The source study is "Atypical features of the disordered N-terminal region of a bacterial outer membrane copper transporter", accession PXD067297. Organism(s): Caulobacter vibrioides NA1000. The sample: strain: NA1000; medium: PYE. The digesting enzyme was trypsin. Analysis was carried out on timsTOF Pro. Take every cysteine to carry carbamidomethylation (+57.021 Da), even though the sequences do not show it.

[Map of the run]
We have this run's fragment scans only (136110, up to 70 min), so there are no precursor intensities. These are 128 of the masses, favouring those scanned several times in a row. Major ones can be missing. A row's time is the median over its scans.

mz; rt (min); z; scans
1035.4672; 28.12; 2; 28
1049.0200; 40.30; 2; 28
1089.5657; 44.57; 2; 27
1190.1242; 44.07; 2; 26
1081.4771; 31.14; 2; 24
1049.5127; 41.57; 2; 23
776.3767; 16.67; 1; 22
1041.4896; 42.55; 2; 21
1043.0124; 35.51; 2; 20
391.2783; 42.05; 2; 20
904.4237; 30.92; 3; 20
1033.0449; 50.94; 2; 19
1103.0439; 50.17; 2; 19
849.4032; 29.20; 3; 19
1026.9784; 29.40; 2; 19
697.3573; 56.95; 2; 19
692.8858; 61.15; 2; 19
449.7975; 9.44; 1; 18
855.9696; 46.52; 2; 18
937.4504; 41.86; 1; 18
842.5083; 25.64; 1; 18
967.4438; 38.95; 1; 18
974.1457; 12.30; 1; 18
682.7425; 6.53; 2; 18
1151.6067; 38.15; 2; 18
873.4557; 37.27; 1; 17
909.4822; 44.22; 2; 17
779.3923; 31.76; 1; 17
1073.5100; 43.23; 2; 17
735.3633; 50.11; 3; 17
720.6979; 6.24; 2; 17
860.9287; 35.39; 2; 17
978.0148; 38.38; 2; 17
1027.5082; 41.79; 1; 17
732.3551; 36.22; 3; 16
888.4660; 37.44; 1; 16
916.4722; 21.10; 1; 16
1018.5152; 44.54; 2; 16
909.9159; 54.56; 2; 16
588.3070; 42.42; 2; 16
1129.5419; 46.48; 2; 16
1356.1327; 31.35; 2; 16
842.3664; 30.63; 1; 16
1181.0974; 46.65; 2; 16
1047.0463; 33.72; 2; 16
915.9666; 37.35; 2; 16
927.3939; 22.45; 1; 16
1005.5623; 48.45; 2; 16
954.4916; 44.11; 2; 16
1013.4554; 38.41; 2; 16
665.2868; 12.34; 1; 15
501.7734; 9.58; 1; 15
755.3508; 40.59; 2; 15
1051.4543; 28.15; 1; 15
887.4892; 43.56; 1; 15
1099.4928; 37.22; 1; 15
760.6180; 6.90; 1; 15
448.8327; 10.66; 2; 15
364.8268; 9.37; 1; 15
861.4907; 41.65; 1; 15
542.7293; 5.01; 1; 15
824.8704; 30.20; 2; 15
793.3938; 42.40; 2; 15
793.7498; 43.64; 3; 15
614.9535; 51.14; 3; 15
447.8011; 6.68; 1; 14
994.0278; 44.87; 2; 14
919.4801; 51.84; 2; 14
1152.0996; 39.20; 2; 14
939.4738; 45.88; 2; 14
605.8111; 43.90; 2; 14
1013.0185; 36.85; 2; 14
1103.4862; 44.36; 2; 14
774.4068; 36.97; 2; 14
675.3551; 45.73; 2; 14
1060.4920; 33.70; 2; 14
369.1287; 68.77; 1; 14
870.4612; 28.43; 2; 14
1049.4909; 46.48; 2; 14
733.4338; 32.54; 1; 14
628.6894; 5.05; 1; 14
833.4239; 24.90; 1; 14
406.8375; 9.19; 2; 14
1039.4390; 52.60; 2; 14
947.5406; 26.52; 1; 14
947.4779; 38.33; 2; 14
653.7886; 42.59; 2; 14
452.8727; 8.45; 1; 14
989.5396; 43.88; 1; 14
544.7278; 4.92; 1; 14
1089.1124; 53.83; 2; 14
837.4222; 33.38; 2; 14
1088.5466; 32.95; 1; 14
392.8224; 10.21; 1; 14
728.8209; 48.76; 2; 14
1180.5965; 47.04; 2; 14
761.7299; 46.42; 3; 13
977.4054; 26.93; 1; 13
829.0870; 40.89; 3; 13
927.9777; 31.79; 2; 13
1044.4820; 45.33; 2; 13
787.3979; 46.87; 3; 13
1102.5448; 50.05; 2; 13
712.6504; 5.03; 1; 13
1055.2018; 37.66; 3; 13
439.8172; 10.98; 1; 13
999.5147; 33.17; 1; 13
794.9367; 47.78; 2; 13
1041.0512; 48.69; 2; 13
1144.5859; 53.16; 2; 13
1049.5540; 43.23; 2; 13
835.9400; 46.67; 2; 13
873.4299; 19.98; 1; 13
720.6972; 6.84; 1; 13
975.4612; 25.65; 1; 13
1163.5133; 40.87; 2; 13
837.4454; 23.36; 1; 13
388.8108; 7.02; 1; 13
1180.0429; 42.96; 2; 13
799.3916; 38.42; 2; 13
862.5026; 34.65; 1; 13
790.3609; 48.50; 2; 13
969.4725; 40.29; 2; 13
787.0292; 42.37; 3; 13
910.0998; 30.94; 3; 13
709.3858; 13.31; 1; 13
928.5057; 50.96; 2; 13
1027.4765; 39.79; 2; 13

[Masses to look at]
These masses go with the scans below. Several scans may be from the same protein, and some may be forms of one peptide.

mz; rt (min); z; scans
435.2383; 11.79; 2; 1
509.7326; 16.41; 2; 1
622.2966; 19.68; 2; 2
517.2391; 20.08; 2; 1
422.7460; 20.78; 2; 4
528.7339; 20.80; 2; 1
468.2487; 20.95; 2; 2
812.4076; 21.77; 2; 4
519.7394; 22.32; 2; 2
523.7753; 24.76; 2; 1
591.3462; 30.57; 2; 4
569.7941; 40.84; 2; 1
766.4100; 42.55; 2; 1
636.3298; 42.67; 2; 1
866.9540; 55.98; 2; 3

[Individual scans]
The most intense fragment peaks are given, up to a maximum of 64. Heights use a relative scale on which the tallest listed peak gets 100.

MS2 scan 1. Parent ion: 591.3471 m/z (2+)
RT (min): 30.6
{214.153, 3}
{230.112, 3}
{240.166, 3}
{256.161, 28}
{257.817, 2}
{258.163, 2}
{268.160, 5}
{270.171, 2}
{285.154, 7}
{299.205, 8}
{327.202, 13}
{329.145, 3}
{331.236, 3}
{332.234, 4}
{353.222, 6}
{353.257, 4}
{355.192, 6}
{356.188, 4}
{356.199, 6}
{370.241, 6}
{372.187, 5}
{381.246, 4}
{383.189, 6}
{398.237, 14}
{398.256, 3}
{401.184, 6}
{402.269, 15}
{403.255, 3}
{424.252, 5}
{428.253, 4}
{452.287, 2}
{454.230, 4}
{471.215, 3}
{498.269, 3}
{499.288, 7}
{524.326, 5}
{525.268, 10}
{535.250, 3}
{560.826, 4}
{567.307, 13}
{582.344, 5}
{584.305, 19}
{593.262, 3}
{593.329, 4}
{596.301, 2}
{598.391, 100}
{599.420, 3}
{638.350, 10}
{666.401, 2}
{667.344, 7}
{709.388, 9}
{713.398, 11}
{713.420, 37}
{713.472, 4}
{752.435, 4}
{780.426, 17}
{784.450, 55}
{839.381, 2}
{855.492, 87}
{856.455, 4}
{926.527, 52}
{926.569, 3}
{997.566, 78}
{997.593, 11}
Ranking:
1. AIAAAADPVALAK [very high]
From: Chromosome-partitioning protein ParB (parB, B8GW30)
Marked peaks: 598.391 [y6], 855.492 [y9], 997.566 [y11], 784.450 [y8], 926.527 [y10], 713.420 [y7], 256.161 [b3], 584.305 [b7], 780.426 [b9], 402.269 [y4], 398.237 [b5], 327.202 [b4], 299.205 [a4], 285.154 [internal AAAA], 499.288 [y11^2], 383.189 [internal ADPV], 582.344 [prec-H2O^2], 428.253 [y9^2], 381.246 [internal PVAL], 331.236 [y3], 329.145 [internal AAAD], 452.287 [internal PVALA]

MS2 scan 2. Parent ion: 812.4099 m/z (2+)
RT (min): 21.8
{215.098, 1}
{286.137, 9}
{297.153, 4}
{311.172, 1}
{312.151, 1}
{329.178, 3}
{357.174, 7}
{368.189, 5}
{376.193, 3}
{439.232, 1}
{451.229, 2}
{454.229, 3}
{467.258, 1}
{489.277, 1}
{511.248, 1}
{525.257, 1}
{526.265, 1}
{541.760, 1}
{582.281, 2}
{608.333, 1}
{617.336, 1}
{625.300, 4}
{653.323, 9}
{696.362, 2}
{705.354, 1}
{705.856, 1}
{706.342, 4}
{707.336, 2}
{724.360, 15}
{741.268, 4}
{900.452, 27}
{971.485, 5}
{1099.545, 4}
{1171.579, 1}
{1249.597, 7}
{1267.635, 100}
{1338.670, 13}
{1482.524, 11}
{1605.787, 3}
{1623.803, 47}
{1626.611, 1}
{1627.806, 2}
Ranking:
1. VDAAPAQAPGEQLGGSR [very high]
From: Chromosome-partitioning protein ParB (parB, B8GW30)
Marked peaks: 1267.635 [y13], 1623.803 [prec], 900.452 [y9], 724.360 [b8], 1338.670 [y14], 653.323 [b7], 286.137 [b3], 357.174 [b4], 971.485 [y10], 368.189 [internal APAQ], 297.153 [internal PAQ], 706.342 [b8-H2O], 1099.545 [y11], 376.193 [y4], 454.229 [b5], 329.178 [a4], 707.336 [b8-NH3], 696.362 [y15-H2O^2], 705.856 [y15^2 iso1], 617.336 [y6], 541.760 [y11-NH3^2], 489.277 [y5], 525.257 [b6], 311.172 [internal AAPA], 705.354 [y15^2]

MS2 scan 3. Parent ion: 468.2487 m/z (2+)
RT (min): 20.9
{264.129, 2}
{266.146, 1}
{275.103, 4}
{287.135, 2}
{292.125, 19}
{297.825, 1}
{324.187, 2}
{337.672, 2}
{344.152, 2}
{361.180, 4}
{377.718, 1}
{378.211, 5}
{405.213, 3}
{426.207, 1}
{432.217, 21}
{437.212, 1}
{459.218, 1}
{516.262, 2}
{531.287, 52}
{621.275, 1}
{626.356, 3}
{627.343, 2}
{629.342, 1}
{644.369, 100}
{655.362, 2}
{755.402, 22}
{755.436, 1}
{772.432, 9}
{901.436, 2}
Ranking:
1. YQIVAGER [very high]
From: Chromosome-partitioning protein ParB (parB, B8GW30)
Marked peaks: 644.369 [y6], 531.287 [y5], 755.402 [y7-NH3], 432.217 [y4], 292.125 [b2], 772.432 [y7], 378.211 [y7-NH3^2], 275.103 [b2-NH3], 361.180 [y3], 405.213 [b3], 626.356 [y6-H2O], 264.129 [a2], 344.152 [y3-NH3], 627.343 [y6-NH3], 287.135 [y2-NH3], 377.718 [y7-H2O^2], 266.146 [y5^2]

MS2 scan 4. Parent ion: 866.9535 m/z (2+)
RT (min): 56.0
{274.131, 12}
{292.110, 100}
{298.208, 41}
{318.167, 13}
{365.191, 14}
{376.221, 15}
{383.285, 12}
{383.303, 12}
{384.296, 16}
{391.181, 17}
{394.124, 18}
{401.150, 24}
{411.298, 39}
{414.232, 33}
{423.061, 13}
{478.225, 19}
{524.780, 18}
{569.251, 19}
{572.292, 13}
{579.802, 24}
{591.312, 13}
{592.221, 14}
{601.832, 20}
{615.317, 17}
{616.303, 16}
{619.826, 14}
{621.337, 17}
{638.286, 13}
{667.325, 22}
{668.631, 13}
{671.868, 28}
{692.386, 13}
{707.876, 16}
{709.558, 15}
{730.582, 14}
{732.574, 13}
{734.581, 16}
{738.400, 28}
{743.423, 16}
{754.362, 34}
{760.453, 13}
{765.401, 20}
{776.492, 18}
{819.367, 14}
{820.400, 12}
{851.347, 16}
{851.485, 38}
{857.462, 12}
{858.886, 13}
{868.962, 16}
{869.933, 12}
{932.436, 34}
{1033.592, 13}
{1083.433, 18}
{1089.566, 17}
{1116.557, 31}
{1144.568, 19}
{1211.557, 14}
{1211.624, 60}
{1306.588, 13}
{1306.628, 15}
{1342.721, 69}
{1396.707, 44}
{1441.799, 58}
Ranking:
1. LLALPDEVQSYLVSGE [high]
From: Chromosome-partitioning protein ParB (parB, B8GW30)
Marked peaks: 292.110 [y3], 1342.721 [b12], 1211.624 [b11-H2O], 1441.799 [b13], 298.208 [b3], 411.298 [b4], 851.485 [b8], 754.362 [y7], 667.325 [y6], 478.225 [internal VQSY], 569.251 [internal PDEVQ], 391.181 [y4], 376.221 [internal YLV], 383.303 [a4]

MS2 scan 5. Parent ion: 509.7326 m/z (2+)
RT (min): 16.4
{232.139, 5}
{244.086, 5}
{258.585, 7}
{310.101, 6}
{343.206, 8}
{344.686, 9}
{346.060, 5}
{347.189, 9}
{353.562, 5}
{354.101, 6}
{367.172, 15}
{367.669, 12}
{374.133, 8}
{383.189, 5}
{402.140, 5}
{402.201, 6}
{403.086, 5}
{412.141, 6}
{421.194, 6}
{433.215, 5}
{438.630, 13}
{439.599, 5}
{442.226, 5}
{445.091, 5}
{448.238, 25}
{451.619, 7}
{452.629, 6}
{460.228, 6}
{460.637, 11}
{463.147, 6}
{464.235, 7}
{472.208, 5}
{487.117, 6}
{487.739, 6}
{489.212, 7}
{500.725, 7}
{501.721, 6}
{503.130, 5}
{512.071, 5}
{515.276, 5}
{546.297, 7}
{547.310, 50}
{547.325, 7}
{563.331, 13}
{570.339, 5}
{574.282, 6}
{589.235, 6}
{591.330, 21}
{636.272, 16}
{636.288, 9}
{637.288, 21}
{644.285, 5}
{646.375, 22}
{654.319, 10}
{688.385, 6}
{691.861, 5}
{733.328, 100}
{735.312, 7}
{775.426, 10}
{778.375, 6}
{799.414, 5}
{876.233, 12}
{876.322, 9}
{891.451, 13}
Ranking:
1. VGEPGMSEGR [very low]
From: Chromosome-partitioning protein ParB (parB, B8GW30), if the peptide is right
Marked peaks: 733.328 [y7], 636.272 [y6], 367.172 [y7^2], 500.725 [prec-H2O^2], 383.189 [b4], 232.139 [y2]

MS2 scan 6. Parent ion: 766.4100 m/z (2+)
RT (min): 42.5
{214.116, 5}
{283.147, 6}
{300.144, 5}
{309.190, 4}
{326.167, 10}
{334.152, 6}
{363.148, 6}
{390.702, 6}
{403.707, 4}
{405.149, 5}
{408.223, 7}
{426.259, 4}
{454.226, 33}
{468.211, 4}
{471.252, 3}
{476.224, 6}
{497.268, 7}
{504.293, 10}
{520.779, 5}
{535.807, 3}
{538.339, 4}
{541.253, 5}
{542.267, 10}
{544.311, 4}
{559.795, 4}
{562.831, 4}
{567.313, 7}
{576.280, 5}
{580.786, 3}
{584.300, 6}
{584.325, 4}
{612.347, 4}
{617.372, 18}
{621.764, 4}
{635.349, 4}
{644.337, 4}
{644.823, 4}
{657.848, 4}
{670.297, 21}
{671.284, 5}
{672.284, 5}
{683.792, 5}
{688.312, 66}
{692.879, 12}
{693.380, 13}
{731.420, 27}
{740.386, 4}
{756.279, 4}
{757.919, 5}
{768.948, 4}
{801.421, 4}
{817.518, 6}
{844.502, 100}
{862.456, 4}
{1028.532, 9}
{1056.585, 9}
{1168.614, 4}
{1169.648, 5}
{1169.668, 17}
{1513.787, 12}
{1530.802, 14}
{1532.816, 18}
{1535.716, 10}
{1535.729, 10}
Ranking:
1. VHAPVLNIPDIQSE [very high]
From: Histidine utilization repressor (CCNA_01013, A0A0H3C748)
Marked peaks: 844.502 [b8], 688.312 [y6], 454.226 [internal PDIQ], 731.420 [b7], 670.297 [y6-H2O], 617.372 [b6], 1169.668 [b11], 693.380 [b13^2 iso1], 692.879 [b13^2], 504.293 [b5], 1056.585 [b10], 1028.532 [y9], 363.148 [y3], 671.284 [y6-NH3]

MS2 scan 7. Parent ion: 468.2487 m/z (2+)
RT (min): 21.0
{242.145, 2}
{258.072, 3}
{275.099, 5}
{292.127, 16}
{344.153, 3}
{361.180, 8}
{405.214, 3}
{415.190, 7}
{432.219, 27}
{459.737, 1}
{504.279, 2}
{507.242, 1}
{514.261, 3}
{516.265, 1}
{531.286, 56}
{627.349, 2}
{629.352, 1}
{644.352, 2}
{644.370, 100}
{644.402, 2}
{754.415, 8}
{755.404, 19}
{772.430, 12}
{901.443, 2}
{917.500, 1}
The same precursor as scan 3 and at about the same time. Shared peaks include scan 3's b2, b3, y3, y4, y5, y6 and y7.
Ranking:
1. YQIVAGER [very high]
From: Chromosome-partitioning protein ParB (parB, B8GW30)
Marked peaks: 644.370 [y6], 531.286 [y5], 432.219 [y4], 755.404 [y7-NH3], 292.127 [b2], 772.430 [y7], 754.415 [y7-H2O], 361.180 [y3], 415.190 [y4-NH3], 275.099 [b2-NH3], 405.214 [b3], 344.153 [y3-NH3], 514.261 [y5-NH3], 627.349 [y6-NH3], 504.279 [b4], 459.737 [prec-NH3^2]

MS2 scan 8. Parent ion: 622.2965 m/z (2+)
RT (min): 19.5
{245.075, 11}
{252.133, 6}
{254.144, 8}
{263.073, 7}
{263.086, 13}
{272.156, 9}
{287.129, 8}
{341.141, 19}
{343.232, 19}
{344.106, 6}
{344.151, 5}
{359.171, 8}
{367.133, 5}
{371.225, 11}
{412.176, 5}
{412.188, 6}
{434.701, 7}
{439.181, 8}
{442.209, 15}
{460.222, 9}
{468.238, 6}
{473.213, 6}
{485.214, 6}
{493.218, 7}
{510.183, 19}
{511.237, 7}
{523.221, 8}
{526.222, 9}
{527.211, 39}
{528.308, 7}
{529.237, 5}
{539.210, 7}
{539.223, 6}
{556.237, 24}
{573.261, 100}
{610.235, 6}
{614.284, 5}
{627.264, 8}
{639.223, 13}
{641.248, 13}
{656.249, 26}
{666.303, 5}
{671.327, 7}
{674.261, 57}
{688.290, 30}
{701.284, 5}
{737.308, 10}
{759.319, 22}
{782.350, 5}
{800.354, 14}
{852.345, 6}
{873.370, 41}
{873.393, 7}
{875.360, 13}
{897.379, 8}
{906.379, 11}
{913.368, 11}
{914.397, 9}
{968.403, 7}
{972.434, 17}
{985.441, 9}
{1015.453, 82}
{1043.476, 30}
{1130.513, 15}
Ranking:
1. ISAVNADPDDAR [very high]
From: Histidine utilization repressor (CCNA_01013, A0A0H3C748)
Marked peaks: 573.261 [y5], 873.370 [y8], 688.290 [y6], 1043.476 [y10], 556.237 [y5-NH3], 759.319 [y7], 343.232 [a4], 972.434 [y9], 1130.513 [y11], 371.225 [b4], 272.156 [b3], 671.327 [b7], 468.238 [b5-NH3], 344.151 [y3-NH3]

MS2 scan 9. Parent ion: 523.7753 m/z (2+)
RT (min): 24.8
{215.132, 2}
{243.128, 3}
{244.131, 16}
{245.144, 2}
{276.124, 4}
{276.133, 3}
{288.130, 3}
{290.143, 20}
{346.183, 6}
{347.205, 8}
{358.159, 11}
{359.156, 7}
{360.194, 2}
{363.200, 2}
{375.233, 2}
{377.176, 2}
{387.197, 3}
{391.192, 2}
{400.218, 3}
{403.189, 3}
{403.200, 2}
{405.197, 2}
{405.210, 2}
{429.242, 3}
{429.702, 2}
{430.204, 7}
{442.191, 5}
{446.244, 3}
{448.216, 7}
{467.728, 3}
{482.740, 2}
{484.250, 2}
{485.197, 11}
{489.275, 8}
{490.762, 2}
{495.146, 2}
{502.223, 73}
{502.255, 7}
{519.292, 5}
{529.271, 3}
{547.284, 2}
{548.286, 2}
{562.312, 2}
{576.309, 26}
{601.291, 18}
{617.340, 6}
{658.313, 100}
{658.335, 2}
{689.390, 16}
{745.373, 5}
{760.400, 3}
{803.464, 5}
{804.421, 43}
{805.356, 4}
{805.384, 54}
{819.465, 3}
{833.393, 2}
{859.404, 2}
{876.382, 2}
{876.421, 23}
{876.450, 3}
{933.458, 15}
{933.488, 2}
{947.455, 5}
Ranking:
1. LEDLSNSIR [very high]
From: Chromosome-partitioning protein ParB (parB, B8GW30)
Marked peaks: 804.421 [y7], 576.309 [y5], 689.390 [y6], 933.458 [y8], 358.159 [b3], 489.275 [y4], 375.233 [y3], 245.144 [y4^2]

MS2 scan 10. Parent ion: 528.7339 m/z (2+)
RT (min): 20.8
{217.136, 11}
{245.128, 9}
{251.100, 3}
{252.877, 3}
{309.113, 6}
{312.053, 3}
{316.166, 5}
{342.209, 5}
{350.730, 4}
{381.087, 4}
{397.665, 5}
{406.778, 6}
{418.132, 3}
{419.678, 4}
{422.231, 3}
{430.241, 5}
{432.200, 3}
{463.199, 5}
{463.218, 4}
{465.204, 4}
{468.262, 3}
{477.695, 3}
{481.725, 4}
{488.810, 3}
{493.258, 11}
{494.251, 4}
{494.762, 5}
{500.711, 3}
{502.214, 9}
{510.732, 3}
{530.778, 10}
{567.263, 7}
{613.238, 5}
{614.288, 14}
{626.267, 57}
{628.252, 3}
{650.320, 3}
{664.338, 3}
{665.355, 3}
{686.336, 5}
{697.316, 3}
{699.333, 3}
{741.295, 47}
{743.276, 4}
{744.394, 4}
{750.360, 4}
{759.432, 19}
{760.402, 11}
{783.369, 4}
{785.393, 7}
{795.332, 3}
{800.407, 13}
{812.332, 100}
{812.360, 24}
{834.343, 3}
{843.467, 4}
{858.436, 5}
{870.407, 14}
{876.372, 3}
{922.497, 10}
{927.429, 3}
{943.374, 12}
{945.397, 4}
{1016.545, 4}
Ranking:
1. LMADYGCAR [very high]
From: Histidine utilization repressor (CCNA_01013, A0A0H3C748)
Marked peaks: 812.332 [y7], 626.267 [y5], 741.295 [y6], 943.374 [y8], 217.136 [a2], 245.128 [b2], 463.199 [y4], 316.166 [b3], 397.665 [y7-H2O^2]

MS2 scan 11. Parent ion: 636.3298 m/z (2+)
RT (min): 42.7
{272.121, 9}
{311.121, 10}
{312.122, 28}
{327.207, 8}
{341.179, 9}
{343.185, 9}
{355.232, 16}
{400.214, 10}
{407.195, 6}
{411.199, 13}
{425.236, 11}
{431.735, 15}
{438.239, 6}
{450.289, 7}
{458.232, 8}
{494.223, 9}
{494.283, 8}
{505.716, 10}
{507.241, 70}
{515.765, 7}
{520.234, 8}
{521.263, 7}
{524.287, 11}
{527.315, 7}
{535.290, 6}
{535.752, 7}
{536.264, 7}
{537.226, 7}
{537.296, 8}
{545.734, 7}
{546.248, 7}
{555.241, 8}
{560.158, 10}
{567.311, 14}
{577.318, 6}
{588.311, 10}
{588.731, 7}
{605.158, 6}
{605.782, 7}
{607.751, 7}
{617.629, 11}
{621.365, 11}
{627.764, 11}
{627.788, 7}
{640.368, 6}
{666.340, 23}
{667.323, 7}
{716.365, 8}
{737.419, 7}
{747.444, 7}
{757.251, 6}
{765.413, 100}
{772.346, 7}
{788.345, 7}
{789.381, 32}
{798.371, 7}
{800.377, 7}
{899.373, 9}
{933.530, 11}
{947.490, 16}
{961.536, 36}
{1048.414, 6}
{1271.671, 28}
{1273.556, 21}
Ranking:
1. TPAAPLDVPVYE [moderate]
From: Choline dehydrogenase (CCNA_02725, A0A0H3CBD0), if the peptide is right
Marked peaks: 765.413 [b8], 507.241 [y4], 961.536 [b10], 666.340 [b7], 933.530 [a10], 425.236 [internal PLDV], 311.121 [y2], 341.179 [b4], 737.419 [a8]

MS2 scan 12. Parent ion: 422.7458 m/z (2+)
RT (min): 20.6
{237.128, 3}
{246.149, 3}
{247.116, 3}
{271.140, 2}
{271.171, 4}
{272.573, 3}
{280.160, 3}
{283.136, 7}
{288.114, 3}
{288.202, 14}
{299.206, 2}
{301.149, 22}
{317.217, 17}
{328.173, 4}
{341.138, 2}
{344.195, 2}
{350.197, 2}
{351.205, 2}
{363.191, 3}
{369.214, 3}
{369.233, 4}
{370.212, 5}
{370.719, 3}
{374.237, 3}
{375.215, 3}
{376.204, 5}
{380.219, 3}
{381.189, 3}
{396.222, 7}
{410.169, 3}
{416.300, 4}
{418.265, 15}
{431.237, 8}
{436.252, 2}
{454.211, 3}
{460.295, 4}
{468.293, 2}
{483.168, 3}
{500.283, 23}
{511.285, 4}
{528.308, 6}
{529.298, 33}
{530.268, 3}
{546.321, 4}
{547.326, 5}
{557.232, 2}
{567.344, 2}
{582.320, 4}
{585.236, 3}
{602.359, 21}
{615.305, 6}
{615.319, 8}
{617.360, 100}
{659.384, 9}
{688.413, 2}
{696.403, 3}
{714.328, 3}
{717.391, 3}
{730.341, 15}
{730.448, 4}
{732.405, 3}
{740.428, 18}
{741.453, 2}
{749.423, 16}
Ranking:
1. NIAQTIGK [very high]
From: Chromosome-partitioning protein ParB (parB, B8GW30)
Marked peaks: 617.360 [y6], 529.298 [y5-NH3], 301.149 [internal AQT], 317.217 [y3], 418.265 [y4], 528.308 [y5-H2O], 730.448 [y7], 546.321 [y5], 299.206 [y3-H2O]

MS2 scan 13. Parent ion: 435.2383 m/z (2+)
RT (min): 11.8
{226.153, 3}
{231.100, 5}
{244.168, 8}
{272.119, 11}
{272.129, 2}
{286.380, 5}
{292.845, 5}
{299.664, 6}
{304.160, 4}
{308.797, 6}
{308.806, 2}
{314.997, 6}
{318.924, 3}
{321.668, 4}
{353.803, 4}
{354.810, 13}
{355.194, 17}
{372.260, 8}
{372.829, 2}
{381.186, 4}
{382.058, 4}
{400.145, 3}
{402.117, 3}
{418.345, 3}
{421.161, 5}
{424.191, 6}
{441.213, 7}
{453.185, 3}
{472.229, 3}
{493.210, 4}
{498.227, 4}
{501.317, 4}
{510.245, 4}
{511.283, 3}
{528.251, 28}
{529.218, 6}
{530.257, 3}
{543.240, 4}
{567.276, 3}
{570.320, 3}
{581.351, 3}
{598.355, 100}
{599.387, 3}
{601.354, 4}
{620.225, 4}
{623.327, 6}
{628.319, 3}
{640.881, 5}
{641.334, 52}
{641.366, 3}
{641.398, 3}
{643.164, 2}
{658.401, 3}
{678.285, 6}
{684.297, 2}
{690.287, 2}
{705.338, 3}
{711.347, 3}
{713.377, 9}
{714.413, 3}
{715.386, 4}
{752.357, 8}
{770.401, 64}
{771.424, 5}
Ranking:
1. SPSPEKPK [low]
From: Uncharacterized protein (CA606_08400, A0A290MK36), if the peptide is right
Marked peaks: 598.355 [y5], 372.260 [y3], 244.168 [y2], 501.317 [y4], 498.227 [b5], 272.129 [b3]

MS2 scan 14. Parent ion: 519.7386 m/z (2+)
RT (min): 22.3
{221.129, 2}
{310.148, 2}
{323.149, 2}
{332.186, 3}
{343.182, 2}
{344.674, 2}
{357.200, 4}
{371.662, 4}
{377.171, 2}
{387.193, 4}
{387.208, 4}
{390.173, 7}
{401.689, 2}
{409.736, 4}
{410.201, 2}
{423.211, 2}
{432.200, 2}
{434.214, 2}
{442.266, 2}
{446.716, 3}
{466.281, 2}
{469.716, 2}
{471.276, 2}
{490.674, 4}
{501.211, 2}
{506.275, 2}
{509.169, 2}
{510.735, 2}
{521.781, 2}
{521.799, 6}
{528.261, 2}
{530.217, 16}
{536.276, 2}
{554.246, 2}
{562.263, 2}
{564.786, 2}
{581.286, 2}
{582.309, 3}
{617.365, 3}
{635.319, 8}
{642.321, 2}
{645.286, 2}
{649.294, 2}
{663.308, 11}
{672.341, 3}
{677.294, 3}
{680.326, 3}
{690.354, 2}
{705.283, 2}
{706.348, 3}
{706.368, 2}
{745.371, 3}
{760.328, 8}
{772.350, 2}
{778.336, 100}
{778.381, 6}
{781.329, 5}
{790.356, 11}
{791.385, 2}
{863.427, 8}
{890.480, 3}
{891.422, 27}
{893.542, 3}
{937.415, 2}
Ranking:
1. TFREEDLE [very high]
From: Chromosome-partitioning protein ParB (parB, B8GW30)
Marked peaks: 778.336 [b6], 891.422 [b7], 530.217 [internal REED], 663.308 [b5], 790.356 [y6], 863.427 [a7], 760.328 [b6-H2O], 387.208 [b3-H2O], 937.415 [y7], 510.735 [prec-H2O^2], 323.149 [b5-H2O^2], 772.350 [y6-H2O], 562.263 [internal FREE], 221.129 [a2]

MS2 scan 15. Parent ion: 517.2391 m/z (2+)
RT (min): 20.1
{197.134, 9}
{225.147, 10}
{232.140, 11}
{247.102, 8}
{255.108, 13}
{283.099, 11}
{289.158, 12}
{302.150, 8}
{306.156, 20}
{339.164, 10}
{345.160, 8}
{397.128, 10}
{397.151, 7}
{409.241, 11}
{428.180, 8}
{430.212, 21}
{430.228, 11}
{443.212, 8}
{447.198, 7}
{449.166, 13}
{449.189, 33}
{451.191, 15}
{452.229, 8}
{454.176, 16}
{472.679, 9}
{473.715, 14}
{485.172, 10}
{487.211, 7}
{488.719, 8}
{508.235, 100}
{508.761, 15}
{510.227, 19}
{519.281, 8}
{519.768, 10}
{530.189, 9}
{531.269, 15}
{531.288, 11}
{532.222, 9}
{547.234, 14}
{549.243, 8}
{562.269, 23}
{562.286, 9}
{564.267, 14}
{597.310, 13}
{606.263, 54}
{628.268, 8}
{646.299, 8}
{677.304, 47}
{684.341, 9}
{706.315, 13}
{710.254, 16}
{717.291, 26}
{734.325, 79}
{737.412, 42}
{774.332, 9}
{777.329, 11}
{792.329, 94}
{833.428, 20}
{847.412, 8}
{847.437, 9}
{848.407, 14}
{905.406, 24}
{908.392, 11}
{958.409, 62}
Ranking:
1. QLDDLCNR [very high]
From: Chromosome-partitioning protein ParB (parB, B8GW30)
Marked peaks: 508.235 [prec-H2O^2], 792.329 [y6], 677.304 [y5], 449.189 [y3], 905.406 [y7], 562.269 [y4], 289.158 [y2], 339.164 [b3-H2O], 774.332 [y6-H2O]

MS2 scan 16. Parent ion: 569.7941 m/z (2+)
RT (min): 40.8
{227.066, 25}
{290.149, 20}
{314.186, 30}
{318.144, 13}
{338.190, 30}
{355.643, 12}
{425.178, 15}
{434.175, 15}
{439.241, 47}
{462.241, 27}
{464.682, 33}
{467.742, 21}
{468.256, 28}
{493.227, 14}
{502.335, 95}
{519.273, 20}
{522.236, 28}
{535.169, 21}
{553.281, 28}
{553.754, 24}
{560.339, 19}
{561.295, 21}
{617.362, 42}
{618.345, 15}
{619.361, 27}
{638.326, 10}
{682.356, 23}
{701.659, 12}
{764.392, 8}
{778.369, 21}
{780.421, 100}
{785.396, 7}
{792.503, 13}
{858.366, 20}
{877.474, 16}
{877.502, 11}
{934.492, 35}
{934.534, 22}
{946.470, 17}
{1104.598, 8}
Ranking:
1. GFGPYDLTIR [very high]
From: Choline dehydrogenase (CCNA_02725, A0A0H3CBD0)
Marked peaks: 780.421 [y6], 502.335 [y4], 439.241 [y7^2], 617.362 [y5], 934.492 [y8], 522.236 [b5], 946.470 [b9-H2O], 877.474 [y7], 493.227 [internal YDLT], 318.144 [internal GPY]

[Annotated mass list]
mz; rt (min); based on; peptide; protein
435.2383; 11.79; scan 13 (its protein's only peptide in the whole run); SPSPEKPK (uncertain); Uncharacterized protein (A0A290MK36), if the peptide is right (rests on one peptide)
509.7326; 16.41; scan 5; VGEPGMSEGR (only a guess); parB, if the peptide is right
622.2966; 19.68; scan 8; ISAVNADPDDAR; Histidine utilization repressor (A0A0H3C748)
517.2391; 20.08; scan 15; QLDDLCNR; parB
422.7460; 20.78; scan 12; NIAQTIGK; parB
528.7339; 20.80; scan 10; LMADYGCAR; Histidine utilization repressor (A0A0H3C748)
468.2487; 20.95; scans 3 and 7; YQIVAGER; parB
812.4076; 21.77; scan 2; VDAAPAQAPGEQLGGSR; parB
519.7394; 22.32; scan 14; TFREEDLE; parB
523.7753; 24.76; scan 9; LEDLSNSIR; parB
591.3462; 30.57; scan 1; AIAAAADPVALAK; parB
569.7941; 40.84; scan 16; GFGPYDLTIR; Choline dehydrogenase (A0A0H3CBD0)
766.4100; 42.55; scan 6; VHAPVLNIPDIQSE; Histidine utilization repressor (A0A0H3C748)
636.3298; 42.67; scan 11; TPAAPLDVPVYE (uncertain); Choline dehydrogenase (A0A0H3CBD0), if the peptide is right
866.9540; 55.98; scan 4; LLALPDEVQSYLVSGE; parB

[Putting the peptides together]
- Scans 1, 2, 3, 4, 7, 9, 12, 14 and 15: 8 peptides of Chromosome-partitioning protein ParB (parB, B8GW30). These scans cover residues 29-45, 62-76, 96-103, 164-171, 182-197, 205-217 and 292-299 of its 304 residues. Scan 5 may belong here too.
- Scans 6, 8 and 10: 3 peptides of Histidine utilization repressor (CCNA_01013, A0A0H3C748). These scans cover residues 34-42, 73-86 and 178-189 of its 235 residues.